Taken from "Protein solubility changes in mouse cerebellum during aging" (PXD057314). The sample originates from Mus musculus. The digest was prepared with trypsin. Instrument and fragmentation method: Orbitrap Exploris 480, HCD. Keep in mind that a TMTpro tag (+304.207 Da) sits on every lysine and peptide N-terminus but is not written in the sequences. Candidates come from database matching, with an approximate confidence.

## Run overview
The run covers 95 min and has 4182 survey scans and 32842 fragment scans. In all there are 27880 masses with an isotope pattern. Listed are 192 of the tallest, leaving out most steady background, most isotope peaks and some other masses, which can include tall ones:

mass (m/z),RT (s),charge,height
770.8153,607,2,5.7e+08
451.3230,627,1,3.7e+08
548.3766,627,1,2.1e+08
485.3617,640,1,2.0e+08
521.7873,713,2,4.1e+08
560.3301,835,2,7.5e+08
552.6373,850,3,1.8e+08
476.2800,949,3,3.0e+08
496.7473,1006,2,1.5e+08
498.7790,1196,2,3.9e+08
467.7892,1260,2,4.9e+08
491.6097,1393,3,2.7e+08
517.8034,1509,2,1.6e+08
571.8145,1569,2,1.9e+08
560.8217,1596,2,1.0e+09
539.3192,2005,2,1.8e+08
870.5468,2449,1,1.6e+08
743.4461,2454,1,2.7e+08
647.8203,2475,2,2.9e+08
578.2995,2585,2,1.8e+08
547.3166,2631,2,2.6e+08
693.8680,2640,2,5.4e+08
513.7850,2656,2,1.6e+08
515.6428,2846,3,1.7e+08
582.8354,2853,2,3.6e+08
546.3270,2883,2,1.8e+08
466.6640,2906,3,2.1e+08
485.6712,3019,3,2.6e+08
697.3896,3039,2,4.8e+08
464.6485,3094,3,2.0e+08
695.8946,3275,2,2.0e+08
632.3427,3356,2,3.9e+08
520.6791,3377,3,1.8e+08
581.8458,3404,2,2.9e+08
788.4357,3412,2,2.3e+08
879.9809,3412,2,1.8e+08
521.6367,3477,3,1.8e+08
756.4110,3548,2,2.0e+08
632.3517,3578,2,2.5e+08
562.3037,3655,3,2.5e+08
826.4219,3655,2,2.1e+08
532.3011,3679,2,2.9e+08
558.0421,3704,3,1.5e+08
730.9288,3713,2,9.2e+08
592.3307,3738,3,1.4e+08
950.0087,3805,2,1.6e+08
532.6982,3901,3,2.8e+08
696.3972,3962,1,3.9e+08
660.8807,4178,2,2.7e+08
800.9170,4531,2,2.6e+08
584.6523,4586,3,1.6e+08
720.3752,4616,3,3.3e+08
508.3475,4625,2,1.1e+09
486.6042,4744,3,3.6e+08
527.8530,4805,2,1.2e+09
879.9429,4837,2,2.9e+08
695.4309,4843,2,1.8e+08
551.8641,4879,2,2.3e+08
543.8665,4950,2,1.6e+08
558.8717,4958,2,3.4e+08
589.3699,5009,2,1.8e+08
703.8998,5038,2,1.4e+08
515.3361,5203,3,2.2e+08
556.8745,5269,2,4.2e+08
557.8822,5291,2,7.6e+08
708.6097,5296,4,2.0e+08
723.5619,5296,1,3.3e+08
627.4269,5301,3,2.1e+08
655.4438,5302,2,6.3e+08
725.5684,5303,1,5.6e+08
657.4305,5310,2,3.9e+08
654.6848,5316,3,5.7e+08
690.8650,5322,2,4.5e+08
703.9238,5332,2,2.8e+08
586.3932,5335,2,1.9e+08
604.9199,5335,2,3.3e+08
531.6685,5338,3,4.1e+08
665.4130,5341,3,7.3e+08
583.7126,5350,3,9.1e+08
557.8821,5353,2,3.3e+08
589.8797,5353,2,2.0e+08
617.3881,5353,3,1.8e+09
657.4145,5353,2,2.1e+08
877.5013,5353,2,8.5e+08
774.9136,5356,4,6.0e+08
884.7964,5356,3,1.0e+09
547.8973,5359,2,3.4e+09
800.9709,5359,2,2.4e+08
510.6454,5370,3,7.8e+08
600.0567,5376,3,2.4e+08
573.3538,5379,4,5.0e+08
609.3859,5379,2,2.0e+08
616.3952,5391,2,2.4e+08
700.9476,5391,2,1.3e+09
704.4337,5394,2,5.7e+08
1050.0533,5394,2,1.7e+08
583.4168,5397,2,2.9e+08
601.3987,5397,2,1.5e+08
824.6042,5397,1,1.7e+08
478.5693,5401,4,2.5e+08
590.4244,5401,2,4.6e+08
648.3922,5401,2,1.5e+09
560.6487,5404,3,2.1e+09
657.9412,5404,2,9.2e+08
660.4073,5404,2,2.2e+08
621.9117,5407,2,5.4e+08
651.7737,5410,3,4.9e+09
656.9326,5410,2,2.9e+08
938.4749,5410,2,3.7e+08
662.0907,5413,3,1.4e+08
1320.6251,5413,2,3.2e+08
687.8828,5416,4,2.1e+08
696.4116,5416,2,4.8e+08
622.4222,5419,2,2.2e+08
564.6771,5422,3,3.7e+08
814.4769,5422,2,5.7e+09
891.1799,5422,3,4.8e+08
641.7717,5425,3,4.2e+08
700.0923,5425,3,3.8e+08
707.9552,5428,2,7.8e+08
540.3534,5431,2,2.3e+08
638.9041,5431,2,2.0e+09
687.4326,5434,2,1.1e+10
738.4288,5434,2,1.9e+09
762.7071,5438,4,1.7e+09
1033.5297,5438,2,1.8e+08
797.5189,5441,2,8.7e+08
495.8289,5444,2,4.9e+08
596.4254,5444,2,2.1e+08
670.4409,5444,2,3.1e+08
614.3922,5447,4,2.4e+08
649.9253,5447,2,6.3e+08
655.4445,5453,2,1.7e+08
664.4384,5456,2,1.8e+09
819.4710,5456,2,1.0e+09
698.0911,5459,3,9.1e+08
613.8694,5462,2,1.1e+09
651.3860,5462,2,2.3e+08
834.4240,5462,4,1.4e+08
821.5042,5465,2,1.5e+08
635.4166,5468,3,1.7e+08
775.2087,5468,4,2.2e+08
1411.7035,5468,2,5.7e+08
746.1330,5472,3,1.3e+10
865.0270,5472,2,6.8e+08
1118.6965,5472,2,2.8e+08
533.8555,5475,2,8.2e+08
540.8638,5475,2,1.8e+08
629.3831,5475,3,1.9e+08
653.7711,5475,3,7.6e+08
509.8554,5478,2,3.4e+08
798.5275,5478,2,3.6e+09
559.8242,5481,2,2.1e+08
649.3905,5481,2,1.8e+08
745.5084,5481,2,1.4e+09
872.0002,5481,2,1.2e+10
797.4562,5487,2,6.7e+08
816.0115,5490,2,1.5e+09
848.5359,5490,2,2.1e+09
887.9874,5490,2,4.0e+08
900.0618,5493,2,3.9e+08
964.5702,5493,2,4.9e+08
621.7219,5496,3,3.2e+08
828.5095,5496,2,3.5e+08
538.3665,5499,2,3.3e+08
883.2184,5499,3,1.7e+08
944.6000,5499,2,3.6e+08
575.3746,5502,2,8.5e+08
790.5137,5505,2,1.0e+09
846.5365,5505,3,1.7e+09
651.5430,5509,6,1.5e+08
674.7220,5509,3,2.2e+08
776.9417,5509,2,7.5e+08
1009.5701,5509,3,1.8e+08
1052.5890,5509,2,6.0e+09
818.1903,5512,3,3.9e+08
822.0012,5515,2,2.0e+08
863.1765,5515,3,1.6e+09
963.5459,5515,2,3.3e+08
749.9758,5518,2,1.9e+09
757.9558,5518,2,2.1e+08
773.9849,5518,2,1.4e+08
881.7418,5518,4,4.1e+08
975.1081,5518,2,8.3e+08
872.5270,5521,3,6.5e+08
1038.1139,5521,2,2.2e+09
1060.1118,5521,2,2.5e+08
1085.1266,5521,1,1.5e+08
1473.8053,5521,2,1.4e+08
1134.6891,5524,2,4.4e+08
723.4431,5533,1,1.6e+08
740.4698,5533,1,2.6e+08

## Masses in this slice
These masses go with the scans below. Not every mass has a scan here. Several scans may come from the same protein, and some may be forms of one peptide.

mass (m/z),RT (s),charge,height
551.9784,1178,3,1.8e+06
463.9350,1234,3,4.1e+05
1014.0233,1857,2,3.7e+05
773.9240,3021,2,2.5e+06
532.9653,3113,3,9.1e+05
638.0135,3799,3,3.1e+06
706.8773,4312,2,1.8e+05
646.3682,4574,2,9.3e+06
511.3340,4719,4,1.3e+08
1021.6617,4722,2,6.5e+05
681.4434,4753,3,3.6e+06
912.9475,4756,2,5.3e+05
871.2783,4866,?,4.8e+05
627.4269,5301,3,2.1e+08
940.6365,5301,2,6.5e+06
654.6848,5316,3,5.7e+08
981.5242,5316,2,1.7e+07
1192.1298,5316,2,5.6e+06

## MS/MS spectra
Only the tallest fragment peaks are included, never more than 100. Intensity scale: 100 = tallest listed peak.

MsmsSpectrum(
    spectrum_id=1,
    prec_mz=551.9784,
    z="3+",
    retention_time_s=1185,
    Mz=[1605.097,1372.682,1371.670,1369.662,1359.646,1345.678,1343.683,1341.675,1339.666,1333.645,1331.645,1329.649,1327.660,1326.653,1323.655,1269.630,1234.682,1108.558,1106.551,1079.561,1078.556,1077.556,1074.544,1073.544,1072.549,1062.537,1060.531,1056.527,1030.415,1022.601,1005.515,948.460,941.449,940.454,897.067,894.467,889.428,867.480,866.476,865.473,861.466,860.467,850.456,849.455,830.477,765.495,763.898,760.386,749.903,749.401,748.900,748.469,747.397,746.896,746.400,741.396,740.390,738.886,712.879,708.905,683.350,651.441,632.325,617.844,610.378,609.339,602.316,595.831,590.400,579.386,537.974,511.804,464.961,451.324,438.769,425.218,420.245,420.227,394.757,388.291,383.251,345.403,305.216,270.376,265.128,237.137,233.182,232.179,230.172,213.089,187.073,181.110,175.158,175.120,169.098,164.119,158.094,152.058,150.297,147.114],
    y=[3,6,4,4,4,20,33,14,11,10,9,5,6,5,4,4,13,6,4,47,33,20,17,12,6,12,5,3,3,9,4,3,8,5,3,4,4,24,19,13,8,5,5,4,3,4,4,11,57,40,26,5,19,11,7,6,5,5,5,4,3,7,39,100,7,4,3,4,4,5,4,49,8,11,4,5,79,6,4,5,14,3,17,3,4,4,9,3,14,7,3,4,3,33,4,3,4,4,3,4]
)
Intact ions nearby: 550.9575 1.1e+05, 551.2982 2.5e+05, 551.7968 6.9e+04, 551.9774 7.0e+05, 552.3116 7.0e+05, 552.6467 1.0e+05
Ions assigned:
y1-NH3	158.09
y1	175.12
cleaved tag	305.22
y4^2	383.25
b1	420.25
y5-H2O^2	438.77
y7^2	511.80
y2-NH3	590.40
y9^2	617.84
b3	632.33
y4-NH3	748.47
b5	760.39
y4	765.50
b6	889.43
y7	1022.60
y9	1234.68
What it could be:
  DPDAGEGTKR, 99%

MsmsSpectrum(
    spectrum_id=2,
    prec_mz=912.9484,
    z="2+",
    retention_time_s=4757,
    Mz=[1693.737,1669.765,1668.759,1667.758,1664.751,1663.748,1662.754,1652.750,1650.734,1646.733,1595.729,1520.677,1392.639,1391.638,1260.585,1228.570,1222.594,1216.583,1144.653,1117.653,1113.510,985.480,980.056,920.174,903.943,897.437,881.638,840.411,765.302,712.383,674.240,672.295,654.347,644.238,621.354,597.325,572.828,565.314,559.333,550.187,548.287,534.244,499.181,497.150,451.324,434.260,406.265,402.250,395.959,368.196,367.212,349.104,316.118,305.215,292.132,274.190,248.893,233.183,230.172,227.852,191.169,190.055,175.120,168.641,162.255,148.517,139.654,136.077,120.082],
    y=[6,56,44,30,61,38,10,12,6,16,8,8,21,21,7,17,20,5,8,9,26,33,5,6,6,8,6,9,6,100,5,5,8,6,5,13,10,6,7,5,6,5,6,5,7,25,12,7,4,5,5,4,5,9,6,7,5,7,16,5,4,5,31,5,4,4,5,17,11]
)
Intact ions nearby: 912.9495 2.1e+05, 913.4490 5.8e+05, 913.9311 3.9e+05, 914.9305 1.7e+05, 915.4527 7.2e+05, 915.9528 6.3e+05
Ions assigned:
Imm-F	120.08
Imm-Y	136.08
y1	175.12
y2	274.19
int. YQ	292.13
cleaved tag	305.22
y3	402.25
a1	406.27
b1	434.26
y4-NH3	548.29
y4	565.31
b2	597.33
b3	654.35
y5	712.38
b5	840.41
b6	897.44
precursor-H2O^2	903.94
y8	985.48
b8	1113.51
y11	1228.57
b9	1260.59
y12	1391.64
y12 iso1	1392.64
What it could be:
  EYGGEGTDFYQVR, 99%

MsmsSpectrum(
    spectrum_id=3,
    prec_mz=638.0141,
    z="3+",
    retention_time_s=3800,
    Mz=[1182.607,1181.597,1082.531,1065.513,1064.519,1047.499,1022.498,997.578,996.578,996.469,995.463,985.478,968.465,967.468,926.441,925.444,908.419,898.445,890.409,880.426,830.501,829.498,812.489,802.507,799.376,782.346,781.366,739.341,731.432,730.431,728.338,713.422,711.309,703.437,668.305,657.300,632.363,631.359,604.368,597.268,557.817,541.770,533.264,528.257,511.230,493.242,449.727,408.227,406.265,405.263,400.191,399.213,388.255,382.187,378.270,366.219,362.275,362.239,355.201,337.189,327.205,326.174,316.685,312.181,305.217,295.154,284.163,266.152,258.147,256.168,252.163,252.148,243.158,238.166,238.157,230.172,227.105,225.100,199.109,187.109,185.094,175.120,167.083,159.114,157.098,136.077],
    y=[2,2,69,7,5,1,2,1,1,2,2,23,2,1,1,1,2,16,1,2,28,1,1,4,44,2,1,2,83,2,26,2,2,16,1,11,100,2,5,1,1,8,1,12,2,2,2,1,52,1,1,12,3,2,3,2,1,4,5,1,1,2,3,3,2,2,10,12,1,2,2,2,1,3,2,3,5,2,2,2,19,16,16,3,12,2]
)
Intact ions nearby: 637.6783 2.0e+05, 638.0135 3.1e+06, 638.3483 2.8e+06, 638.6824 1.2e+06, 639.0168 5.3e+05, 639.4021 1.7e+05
Ions assigned:
int. PS-CO	157.10
int. SV-CO	159.11
int. PS-H2O	167.08
y1	175.12
int. PS	185.09
int. SV	187.11
int. PE-CO	199.11
int. SH	225.10
int. PE	227.11
int. SVA	258.15
int. VPS-H2O	266.15
int. VPS	284.16
y2-NH3	295.15
cleaved tag	305.22
y2	312.18
int. PEV	326.17
int. PSVA	355.20
a1	378.27
y3-NH3	382.19
y3	399.21
y7^2	400.19
b1	406.27
y8^2	449.73
y9^2	493.24
y4-NH3	511.23
y4	528.26
y10^2	541.77
a3	604.37
b3	632.36
y5	657.30
a4	703.44
y6-NH3	711.31
b4-H2O	713.42
y6	728.34
b4	731.43
y7-H2O	781.37
y7-NH3	782.35
y7	799.38
a5	802.51
b5-H2O	812.49
b5	830.50
y8-H2O	880.43
y8	898.45
y9-H2O	967.47
y9	985.48
b7-H2O	996.58
b7-H2O iso1	997.58
y10-H2O	1064.52
y10-NH3	1065.51
y10	1082.53
y11	1181.60
y11 iso1	1182.61
What it could be:
  TPEVVPSVAAEESHR, 99%

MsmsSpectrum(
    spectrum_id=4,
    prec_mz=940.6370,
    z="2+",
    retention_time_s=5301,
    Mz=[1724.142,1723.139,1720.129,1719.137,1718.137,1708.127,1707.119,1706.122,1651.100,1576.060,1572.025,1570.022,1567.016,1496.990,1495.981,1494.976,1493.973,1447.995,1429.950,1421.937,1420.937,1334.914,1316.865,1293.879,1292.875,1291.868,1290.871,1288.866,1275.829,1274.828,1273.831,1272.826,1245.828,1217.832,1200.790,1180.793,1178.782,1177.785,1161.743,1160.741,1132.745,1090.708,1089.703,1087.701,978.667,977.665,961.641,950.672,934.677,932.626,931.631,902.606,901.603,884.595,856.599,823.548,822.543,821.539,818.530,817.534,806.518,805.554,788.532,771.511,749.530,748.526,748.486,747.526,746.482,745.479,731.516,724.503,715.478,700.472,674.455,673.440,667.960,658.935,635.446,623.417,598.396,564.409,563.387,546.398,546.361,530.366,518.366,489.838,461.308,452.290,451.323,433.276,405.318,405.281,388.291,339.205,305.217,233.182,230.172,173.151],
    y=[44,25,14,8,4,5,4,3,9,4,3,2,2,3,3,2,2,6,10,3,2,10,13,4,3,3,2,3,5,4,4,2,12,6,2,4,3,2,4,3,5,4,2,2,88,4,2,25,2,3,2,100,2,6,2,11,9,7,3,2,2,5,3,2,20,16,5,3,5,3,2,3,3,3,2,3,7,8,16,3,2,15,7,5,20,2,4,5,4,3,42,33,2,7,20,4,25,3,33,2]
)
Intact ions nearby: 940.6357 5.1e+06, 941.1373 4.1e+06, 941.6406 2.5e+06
Ions assigned:
cleaved tag	305.22
int. PGLA	339.21
a1	405.28
b1	433.28
y1	451.32
int. PGLAI	452.29
a2	518.37
int. KP	530.37
b2	546.36
y2-H2O	546.40
y2	564.41
b6^2	623.42
y3	635.45
b7^2	658.94
y7^2	667.96
int. LKPG	700.47
b8^2	715.48
y8^2	724.50
y4	748.53
y5-NH3	788.53
y5	805.55
y6	902.61
precursor-H2O^2	931.63
a3	950.67
b3-NH3	961.64
b3	978.67
b5	1132.75
a6	1217.83
b6	1245.83
a7	1288.87
b7	1316.87
y7	1334.91
b8	1429.95
y8	1448.00
What it could be:
  QLKPGLAIK, 99%

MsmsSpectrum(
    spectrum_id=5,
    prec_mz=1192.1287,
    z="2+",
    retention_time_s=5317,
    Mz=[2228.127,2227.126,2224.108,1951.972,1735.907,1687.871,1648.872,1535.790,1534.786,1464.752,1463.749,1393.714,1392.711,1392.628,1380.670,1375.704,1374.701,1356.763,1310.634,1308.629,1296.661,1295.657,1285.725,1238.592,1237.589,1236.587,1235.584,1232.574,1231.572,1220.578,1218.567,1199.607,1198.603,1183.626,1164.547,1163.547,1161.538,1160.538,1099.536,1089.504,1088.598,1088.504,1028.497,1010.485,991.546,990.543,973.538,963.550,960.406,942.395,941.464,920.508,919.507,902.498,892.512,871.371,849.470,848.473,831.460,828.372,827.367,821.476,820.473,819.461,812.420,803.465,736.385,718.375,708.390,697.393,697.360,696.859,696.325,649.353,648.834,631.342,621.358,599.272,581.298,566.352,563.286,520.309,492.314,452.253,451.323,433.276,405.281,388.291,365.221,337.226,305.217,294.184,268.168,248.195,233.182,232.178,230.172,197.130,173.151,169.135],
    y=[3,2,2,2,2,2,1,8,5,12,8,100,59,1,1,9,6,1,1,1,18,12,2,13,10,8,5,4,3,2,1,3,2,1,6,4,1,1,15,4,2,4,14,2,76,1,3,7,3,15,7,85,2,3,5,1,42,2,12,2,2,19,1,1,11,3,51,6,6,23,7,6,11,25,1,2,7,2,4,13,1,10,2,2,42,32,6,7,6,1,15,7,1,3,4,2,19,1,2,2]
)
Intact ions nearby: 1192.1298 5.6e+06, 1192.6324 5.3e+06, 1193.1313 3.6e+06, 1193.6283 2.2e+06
Ions assigned:
int. PV-CO	169.14
int. PV	197.13
int. PVA	268.17
int. PPV	294.18
cleaved tag	305.22
int. APPV	365.22
a1	405.28
b1	433.28
y1	451.32
int. PPVAS	452.25
a2	492.31
b2	520.31
y2	566.35
int. PPVASE	581.30
int. PVASED	599.27
a3	621.36
b3-H2O	631.34
b3	649.35
y10^2	696.86
y10^2 iso1	697.36
y3	697.39
a4	708.39
b4-H2O	718.38
b4	736.39
y4	812.42
a5	821.48
b5-H2O	831.46
b5	849.47
a6	892.51
b6-H2O	902.50
b6	920.51
y5	941.46
a7	963.55
b7-H2O	973.54
b7	991.55
y6-H2O	1010.49
y6	1028.50
b8	1088.60
y7	1099.54
y8	1198.60
y9	1295.66
y9 iso1	1296.66
y10-H2O	1374.70
y10-H2O iso1	1375.70
y10	1392.71
y11	1463.75
y11 iso1	1464.75
y12	1534.79
y12 iso1	1535.79
What it could be:
  QSESIAAPPVASEDMDK, 99%

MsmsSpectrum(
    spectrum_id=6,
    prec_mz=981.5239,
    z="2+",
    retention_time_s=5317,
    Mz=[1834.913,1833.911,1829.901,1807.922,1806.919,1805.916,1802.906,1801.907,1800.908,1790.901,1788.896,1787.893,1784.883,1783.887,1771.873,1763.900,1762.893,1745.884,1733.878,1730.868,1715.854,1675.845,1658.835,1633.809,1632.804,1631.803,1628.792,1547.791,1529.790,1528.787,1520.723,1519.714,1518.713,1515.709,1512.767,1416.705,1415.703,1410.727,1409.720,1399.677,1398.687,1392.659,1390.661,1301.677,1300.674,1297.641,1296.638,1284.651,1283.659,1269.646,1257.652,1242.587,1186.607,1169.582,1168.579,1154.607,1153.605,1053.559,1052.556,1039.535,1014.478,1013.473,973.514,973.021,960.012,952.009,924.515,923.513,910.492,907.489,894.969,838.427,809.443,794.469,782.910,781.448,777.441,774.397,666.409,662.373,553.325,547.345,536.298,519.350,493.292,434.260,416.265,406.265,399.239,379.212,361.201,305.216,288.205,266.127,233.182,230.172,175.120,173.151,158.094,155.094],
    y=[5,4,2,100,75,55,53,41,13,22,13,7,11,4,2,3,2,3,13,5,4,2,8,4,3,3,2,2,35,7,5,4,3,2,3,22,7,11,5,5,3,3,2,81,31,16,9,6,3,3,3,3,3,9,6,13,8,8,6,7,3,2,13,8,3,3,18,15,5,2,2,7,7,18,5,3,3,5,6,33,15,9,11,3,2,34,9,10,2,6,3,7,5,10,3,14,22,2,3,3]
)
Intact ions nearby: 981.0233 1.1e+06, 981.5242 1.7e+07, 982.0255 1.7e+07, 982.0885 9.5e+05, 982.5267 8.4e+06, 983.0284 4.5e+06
Ions assigned:
y1-NH3	158.09
y1	175.12
y2	288.21
cleaved tag	305.22
int. QIH	379.21
y3-NH3	399.24
a1	406.27
y3	416.27
b1	434.26
a2	519.35
y4-NH3	536.30
b2	547.35
y4	553.33
b3	662.37
y5	666.41
y6-NH3	777.44
a4	781.45
y6	794.47
b4	809.44
b5	910.49
y7	923.51
y7 iso1	924.52
b6	1039.54
y8	1052.56
y9	1153.61
b7	1168.58
b7 iso1	1169.58
y10-NH3	1283.66
b8	1296.64
y10	1300.67
y11-NH3	1398.69
b9	1409.72
y11	1415.70
y12	1528.79
What it could be:
  ELDFTEEQIHQIR, 99%

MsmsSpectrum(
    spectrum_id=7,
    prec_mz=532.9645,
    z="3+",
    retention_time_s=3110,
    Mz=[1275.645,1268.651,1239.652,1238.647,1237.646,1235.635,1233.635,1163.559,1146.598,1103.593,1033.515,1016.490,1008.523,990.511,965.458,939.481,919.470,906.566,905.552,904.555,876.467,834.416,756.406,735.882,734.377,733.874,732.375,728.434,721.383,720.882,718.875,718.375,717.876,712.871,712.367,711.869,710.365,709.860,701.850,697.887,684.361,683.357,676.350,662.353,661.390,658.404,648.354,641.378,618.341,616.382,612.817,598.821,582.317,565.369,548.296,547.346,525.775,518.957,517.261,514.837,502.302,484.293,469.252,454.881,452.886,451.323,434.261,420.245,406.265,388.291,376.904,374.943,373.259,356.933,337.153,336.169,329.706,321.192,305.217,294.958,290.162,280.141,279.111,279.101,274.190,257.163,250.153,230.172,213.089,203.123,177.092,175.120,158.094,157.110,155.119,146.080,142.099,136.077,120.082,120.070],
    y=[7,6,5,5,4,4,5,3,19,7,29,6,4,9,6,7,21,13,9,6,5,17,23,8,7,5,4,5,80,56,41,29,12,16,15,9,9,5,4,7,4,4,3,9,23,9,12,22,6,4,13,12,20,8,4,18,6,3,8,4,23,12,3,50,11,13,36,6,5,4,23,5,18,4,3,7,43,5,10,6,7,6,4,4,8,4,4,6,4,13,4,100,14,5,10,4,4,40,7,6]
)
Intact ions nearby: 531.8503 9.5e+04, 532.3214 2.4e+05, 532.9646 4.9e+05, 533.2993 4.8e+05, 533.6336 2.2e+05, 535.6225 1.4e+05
Ions assigned:
Imm-Y	136.08
y1-H2O	157.11
y1-NH3	158.09
y1	175.12
y2-NH3	257.16
y2	274.19
int. YD	279.10
cleaved tag	305.22
y5-NH3^2	321.19
y5^2	329.71
y3	373.26
a1	406.27
b1	434.26
y4-H2O	484.29
y4	502.30
y8-NH3^2	517.26
y8^2	525.78
b2	547.35
b6^2	548.30
y9^2	582.32
b7^2	612.82
y5-NH3	641.38
y5	658.40
b3	661.39
b8^2	662.35
y6-NH3	756.41
y7-NH3	919.47
b5	939.48
y8-NH3	1033.52
y9-NH3	1146.60
What it could be:
  ELNYDREVVR, 99%

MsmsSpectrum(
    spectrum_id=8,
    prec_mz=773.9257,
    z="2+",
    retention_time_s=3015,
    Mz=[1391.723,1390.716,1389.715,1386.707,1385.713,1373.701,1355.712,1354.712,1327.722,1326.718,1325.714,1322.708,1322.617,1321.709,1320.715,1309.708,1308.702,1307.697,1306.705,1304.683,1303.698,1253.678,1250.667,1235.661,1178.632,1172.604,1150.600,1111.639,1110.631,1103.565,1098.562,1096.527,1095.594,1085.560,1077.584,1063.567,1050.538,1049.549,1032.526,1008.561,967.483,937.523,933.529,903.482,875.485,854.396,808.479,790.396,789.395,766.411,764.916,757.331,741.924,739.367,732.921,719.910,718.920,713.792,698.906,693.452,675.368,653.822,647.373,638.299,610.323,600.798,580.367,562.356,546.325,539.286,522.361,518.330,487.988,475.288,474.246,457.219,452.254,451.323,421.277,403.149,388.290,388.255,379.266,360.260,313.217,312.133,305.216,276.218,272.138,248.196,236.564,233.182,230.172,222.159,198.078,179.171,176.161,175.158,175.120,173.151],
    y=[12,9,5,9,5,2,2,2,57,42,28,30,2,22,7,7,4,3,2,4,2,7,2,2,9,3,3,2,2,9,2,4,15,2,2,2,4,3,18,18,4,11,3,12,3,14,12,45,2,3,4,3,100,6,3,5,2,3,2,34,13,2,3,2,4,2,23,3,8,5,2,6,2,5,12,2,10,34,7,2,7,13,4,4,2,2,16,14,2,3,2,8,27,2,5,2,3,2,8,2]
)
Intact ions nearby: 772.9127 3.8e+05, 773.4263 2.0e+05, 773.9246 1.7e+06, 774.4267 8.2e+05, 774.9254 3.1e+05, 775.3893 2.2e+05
Ions assigned:
cleaved tag	305.22
int. SAED	403.15
y1	451.32
b1	452.25
b2-CH4SO	475.29
b2	539.29
b3-CH4SO	546.33
y2-H2O	562.36
y2	580.37
b3	610.32
b4-CH4SO	675.37
y3	693.45
b4	739.37
precursor-CH4SO^2	741.92
precursor-H2O^2	764.92
b5-CH4SO	790.40
y4	808.48
b5	854.40
b6-CH4SO	903.48
y5	937.52
b6	967.48
y6	1008.56
b7-CH4SO	1032.53
y7-H2O	1077.58
y7	1095.59
b7	1096.53
What it could be:
  M(+15.99)SAEDIEK, 99%

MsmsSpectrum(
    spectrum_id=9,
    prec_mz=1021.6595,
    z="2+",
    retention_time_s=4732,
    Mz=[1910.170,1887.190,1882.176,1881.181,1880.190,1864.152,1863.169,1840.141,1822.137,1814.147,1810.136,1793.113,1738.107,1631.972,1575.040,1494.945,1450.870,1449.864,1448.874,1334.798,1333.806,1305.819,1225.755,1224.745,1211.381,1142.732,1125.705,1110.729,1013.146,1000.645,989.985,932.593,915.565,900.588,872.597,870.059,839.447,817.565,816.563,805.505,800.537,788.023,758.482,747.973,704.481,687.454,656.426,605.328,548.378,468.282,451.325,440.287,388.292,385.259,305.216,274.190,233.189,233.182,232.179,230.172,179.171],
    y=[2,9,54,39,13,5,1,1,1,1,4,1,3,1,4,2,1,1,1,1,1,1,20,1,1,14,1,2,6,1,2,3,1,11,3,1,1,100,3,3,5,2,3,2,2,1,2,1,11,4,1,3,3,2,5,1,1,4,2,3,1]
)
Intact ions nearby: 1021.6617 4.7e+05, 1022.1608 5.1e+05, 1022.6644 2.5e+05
Ions assigned:
cleaved tag	305.22
a1	440.29
y1	451.33
b1	468.28
y2	548.38
y3-NH3	687.45
y3	704.48
b7^2	747.97
int. KPLD	758.48
y8^2	788.02
y4-NH3	800.54
y4	817.57
a2	872.60
b2	900.59
y5-NH3	915.57
y5	932.59
precursor-NH3^2	1013.15
b4	1110.73
y7-NH3	1125.71
y7	1142.73
b5	1225.76
b7	1494.95
y8	1575.04
What it could be:
  YKPLDLRPK, 99%

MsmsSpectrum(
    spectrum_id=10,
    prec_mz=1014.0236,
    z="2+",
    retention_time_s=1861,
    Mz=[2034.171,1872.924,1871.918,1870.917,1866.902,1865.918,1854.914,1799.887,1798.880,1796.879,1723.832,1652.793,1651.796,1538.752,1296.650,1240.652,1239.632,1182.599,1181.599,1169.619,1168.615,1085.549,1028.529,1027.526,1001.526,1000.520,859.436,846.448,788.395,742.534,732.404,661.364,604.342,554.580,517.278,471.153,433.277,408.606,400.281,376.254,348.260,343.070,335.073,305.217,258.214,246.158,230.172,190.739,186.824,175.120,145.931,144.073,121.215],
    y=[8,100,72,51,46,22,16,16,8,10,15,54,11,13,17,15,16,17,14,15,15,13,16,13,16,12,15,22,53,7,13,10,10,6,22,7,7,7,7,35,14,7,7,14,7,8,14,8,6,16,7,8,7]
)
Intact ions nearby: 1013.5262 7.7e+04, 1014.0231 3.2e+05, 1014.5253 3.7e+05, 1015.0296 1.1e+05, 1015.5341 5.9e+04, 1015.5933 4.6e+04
Ions assigned:
y1	175.12
y2	246.16
cleaved tag	305.22
a1	348.26
b1	376.25
b2	433.28
y5	517.28
b5	604.34
b6	661.36
b7	732.40
y8	788.40
b9	846.45
y9	859.44
b11	1000.52
y11	1027.53
b13	1168.62
b13 iso1	1169.62
y13	1181.60
y13 iso1	1182.60
y21	1651.80
What it could be:
  AGGGGGAGGPGPAAPSSPSSAR, 99%

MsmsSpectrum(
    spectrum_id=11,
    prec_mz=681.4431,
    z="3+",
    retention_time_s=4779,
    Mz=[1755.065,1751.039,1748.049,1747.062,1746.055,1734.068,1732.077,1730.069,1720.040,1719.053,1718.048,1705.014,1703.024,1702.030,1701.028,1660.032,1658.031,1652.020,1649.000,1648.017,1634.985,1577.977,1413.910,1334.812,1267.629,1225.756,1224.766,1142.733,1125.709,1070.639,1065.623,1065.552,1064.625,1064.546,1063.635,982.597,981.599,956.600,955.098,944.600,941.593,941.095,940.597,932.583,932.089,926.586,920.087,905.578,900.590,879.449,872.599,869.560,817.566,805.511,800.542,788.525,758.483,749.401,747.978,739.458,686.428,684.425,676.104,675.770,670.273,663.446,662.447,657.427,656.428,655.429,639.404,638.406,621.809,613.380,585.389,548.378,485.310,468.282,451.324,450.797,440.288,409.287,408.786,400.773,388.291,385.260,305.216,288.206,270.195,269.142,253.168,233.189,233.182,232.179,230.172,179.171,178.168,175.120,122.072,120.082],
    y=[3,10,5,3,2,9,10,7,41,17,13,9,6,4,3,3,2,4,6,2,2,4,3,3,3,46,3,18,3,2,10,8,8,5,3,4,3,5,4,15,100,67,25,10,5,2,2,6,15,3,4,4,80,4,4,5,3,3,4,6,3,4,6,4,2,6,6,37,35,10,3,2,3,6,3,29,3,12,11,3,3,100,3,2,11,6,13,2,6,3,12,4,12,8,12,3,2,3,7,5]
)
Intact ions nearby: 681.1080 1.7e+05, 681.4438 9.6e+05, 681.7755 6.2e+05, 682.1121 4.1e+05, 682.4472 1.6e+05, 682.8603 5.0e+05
Same neutral mass as scan 9, in a different charge state. The peaks in common include scan 9's b1, b2, b5, b7^2, y1, y2, y4 and y7.
Ions assigned:
cleaved tag	305.22
y4-NH3^2	400.77
y4^2	409.29
a1	440.29
b2^2	450.80
y1	451.32
b1	468.28
y2	548.38
b5^2	613.38
precursor-NH3^3	675.77
precursor-NH3^3 iso1	676.10
b7-NH3^2	739.46
b7^2	747.98
int. KPLD	758.48
y4-NH3	800.54
y4	817.57
a2	872.60
b2	900.59
y7-NH3	1125.71
y7	1142.73
b5	1225.76
What it could be:
  YKPLDLRPK, 99%

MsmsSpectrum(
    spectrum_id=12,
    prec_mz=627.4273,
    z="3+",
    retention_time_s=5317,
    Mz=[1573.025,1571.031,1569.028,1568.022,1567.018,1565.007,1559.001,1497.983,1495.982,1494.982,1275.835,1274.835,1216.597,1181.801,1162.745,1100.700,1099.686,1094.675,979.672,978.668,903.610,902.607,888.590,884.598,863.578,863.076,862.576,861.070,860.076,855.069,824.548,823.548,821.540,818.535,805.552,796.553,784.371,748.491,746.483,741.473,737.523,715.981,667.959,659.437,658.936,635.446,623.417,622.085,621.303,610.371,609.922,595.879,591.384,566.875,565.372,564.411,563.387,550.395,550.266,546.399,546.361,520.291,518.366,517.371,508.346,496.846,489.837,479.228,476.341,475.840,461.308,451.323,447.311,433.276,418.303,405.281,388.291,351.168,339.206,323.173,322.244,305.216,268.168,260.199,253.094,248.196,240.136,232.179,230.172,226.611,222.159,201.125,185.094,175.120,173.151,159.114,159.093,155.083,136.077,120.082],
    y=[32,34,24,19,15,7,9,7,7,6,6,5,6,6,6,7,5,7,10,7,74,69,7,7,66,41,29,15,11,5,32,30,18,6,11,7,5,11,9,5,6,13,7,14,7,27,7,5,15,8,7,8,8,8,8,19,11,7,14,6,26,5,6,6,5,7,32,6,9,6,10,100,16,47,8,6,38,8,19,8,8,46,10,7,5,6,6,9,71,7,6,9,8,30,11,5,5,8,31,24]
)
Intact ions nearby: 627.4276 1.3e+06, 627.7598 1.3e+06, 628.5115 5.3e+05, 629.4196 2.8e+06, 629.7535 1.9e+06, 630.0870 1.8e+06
Same neutral mass as scan 4, at another charge and at about the same time. Shared peaks include scan 4's b6^2, b7^2, y1, y2, y3, y5, y6 and y7^2.
Ions assigned:
int. PGL	268.17
cleaved tag	305.22
int. PGLA	339.21
a1	405.28
b1	433.28
y1	451.32
b3^2	489.84
a2	518.37
b2	546.36
y2-H2O	546.40
y2	564.41
b5^2	566.88
b6^2	623.42
y3	635.45
b7^2	658.94
y7^2	667.96
y5	805.55
y6	902.61
y6 iso1	903.61
b3	978.67
What it could be:
  QLKPGLAIK, 99%

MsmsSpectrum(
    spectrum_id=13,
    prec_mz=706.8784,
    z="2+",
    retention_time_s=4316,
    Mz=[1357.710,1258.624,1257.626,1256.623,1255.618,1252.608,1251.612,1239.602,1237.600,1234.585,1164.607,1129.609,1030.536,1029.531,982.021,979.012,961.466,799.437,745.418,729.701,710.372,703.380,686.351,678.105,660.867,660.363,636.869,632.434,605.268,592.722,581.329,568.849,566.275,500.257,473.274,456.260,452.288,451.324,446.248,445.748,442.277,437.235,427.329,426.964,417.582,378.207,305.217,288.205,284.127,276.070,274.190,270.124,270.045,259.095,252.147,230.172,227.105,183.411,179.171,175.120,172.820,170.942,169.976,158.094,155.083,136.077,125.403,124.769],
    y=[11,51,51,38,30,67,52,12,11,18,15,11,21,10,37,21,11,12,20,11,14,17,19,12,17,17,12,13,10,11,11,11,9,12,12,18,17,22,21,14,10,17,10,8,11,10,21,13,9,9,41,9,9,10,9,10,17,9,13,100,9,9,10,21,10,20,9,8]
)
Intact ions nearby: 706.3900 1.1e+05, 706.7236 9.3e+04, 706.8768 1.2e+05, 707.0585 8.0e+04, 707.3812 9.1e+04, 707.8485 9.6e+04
Ions assigned:
y1-NH3	158.09
y1	175.12
y2	288.21
cleaved tag	305.22
b1	452.29
b2	581.33
y6-NH3	686.35
y6	703.38
b3	710.37
y8	961.47
What it could be:
  FEEAENTLR, 99%

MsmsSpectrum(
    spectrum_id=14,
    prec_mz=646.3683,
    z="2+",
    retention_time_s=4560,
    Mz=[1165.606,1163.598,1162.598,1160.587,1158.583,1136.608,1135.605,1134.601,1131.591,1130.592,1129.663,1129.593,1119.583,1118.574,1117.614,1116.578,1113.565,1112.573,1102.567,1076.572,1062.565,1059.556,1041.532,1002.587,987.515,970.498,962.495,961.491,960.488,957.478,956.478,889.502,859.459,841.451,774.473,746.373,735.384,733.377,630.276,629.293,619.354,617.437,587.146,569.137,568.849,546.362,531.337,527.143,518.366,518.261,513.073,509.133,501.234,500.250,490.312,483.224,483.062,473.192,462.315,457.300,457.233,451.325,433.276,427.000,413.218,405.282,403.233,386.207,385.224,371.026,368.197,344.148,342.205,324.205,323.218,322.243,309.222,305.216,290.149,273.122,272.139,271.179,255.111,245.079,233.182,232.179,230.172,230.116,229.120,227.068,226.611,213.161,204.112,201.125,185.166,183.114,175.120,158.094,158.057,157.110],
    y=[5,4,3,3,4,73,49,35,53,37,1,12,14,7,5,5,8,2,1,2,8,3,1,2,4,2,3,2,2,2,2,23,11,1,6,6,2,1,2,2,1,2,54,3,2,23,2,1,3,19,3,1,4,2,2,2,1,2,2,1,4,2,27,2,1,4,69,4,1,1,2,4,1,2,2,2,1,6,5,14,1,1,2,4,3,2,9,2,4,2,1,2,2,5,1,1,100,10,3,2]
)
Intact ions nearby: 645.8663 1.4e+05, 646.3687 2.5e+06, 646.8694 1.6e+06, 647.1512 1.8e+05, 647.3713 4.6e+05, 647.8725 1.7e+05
Ions assigned:
y1-H2O	157.11
y1-NH3	158.09
y1	175.12
int. LV-CO	185.17
int. VE-CO	201.13
int. LV	213.16
int. ED-H2O	227.07
int. VE	229.12
int. ED	245.08
y2-H2O	272.14
y2-NH3	273.12
y2	290.15
cleaved tag	305.22
int. LVE	342.21
int. VED	344.15
y3-H2O	385.22
y3-NH3	386.21
y3	403.23
a1	405.28
b1	433.28
int. LVED	457.23
int. EDLD	473.19
y4-H2O	500.25
y4-NH3	501.23
y4	518.26
a2	518.37
b2	546.36
a3	617.44
y5-H2O	629.29
y5-NH3	630.28
y6	746.37
b4	774.47
y7-H2O	841.45
y7	859.46
b5	889.50
b6	1002.59
b7	1117.61
What it could be:
  QLVEDLDR, 99%

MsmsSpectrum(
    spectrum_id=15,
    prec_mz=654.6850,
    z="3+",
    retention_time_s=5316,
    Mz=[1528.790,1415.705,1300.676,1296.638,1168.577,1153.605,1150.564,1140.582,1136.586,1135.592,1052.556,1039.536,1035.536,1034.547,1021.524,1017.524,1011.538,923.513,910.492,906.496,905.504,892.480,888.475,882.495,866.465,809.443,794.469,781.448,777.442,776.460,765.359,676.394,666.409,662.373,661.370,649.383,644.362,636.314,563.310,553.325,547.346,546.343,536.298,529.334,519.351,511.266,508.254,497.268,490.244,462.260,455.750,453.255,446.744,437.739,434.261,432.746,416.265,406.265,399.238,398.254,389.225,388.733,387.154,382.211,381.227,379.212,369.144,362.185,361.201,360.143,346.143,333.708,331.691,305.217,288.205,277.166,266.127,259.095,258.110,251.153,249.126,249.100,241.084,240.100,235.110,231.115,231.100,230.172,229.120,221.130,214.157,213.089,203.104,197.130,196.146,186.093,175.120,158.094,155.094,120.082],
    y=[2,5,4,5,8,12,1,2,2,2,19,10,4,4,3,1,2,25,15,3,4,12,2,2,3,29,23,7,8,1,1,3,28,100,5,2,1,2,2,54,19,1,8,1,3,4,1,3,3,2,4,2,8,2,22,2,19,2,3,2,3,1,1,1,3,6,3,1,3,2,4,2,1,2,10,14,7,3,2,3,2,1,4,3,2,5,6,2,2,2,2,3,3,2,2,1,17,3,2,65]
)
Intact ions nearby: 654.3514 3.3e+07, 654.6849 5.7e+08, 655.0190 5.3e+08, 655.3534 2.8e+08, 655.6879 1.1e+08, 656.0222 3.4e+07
Same neutral mass as scan 6, at another charge and at about the same time. Shared peaks include that scan's y5, y6, y7, y8, y9, y10, y11 and y12.
Ions assigned:
Imm-F	120.08
y1-NH3	158.09
y1	175.12
int. TE-CO	203.10
int. TE-H2O	213.09
int. FT-CO	221.13
int. LD	229.12
int. TE	231.10
int. FT-H2O	231.12
int. EQ-H2O	240.10
int. EE-H2O	241.08
int. FT	249.13
int. IH	251.15
int. EQ	258.11
int. EE	259.10
int. HQ	266.13
y4^2	277.17
y2	288.21
cleaved tag	305.22
y5^2	333.71
int. TEE	360.14
int. EEQ-H2O	369.14
int. QIH	379.21
int. EEQ	387.15
y6-NH3^2	389.23
y3-H2O	398.25
y3-NH3	399.24
a1	406.27
y3	416.27
b1	434.26
y7-H2O^2	453.26
y7^2	462.26
int. EQIH	508.25
a2	519.35
b2-H2O	529.33
y4-NH3	536.30
b2	547.35
y4	553.33
b3-H2O	644.36
y5-NH3	649.38
b3	662.37
y5	666.41
y6-NH3	777.44
a4	781.45
y6	794.47
b4	809.44
a5	882.50
b5-H2O	892.48
y7-H2O	905.50
b5	910.49
y7	923.51
a6	1011.54
b6-H2O	1021.52
y8-H2O	1034.55
y8-NH3	1035.54
b6	1039.54
y8	1052.56
y9-H2O	1135.59
y9-NH3	1136.59
a7	1140.58
b7-H2O	1150.56
y9	1153.61
b7	1168.58
b8	1296.64
y10	1300.68
y11	1415.71
y12	1528.79
What it could be:
  ELDFTEEQIHQIR, 99%

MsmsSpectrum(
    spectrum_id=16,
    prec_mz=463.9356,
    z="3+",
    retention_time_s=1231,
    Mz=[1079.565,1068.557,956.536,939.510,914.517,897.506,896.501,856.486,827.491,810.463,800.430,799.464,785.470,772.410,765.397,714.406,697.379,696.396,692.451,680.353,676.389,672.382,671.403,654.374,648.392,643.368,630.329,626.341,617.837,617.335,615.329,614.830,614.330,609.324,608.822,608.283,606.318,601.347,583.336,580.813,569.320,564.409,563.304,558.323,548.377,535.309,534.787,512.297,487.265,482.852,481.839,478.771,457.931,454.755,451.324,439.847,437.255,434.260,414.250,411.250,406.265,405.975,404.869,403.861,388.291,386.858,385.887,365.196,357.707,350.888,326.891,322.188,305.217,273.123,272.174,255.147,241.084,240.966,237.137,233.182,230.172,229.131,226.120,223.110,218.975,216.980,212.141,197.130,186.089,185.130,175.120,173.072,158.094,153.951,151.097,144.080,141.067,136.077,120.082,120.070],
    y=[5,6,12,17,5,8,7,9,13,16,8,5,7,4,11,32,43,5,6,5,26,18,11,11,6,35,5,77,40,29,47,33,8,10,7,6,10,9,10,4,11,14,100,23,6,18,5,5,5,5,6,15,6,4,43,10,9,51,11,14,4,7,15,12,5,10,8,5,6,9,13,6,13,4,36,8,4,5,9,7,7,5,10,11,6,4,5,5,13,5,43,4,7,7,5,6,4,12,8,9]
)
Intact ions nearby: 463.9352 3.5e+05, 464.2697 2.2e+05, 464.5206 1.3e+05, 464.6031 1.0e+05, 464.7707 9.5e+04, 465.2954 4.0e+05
Ions assigned:
y1-NH3	158.09
y1	175.12
int. LA	185.13
int. AGG	186.09
y2-NH3	255.15
y2	272.17
cleaved tag	305.22
y6^2	322.19
y7^2	357.71
a1	406.27
y3-NH3	411.25
y8^2	414.25
b1	434.26
precursor-H2O^3	457.93
y9^2	478.77
y4-NH3	512.30
a2	535.31
b2	563.30
y5-NH3	569.32
y6-NH3	626.34
y6	643.37
a3	648.39
b3	676.39
y7-H2O	696.40
y7-NH3	697.38
y7	714.41
y8-NH3	810.46
y8	827.49
y9-NH3	939.51
y9	956.54
What it could be:
  EELAGGTRPR, 99%

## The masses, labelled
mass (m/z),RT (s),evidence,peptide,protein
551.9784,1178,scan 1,DPDAGEGTKR,Dmxl2
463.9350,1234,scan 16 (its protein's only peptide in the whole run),EELAGGTRPR,Klhl7 (rests on one peptide)
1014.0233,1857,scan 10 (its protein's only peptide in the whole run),AGGGGGAGGPGPAAPSSPSSAR,Usp31 (rests on one peptide)
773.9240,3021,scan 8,M(+15.99)SAEDIEK,Mcts1
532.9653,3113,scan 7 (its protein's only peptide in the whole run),ELNYDREVVR,Pou6f1 (rests on one peptide)
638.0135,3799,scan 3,TPEVVPSVAAEESHR,Ank2
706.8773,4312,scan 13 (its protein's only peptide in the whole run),FEEAENTLR,Cluap1 (rests on one peptide)
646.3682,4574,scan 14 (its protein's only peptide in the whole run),QLVEDLDR,Fgfr3 (or a close relative) (rests on one peptide)
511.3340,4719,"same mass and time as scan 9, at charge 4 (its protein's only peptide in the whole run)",YKPLDLRPK,Rpl35 (rests on one peptide)
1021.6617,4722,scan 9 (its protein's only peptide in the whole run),YKPLDLRPK,Rpl35 (rests on one peptide)
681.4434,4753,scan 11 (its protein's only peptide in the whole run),YKPLDLRPK,Rpl35 (rests on one peptide)
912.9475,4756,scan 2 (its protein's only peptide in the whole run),EYGGEGTDFYQVR,Ift172 (rests on one peptide)
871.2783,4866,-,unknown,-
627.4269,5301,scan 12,QLKPGLAIK,Ank2
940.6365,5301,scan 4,QLKPGLAIK,Ank2
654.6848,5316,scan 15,ELDFTEEQIHQIR,Ank2
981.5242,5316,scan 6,ELDFTEEQIHQIR,Ank2
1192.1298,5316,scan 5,QSESIAAPPVASEDMDK,Dmxl2

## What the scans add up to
- Scans 1 and 5: 2 peptides of DmX-like protein 2 (Dmxl2, Q8BPN8). These scans cover residues 1383-1392 and 2393-2409 of its 3032 residues.
- Scans 3, 4, 6, 12 and 15: 3 peptides of Ankyrin-2 (Ank2, Q8C8R3). These scans cover residues 1660-1668, 2059-2073 and 3543-3555 of its 3898 residues.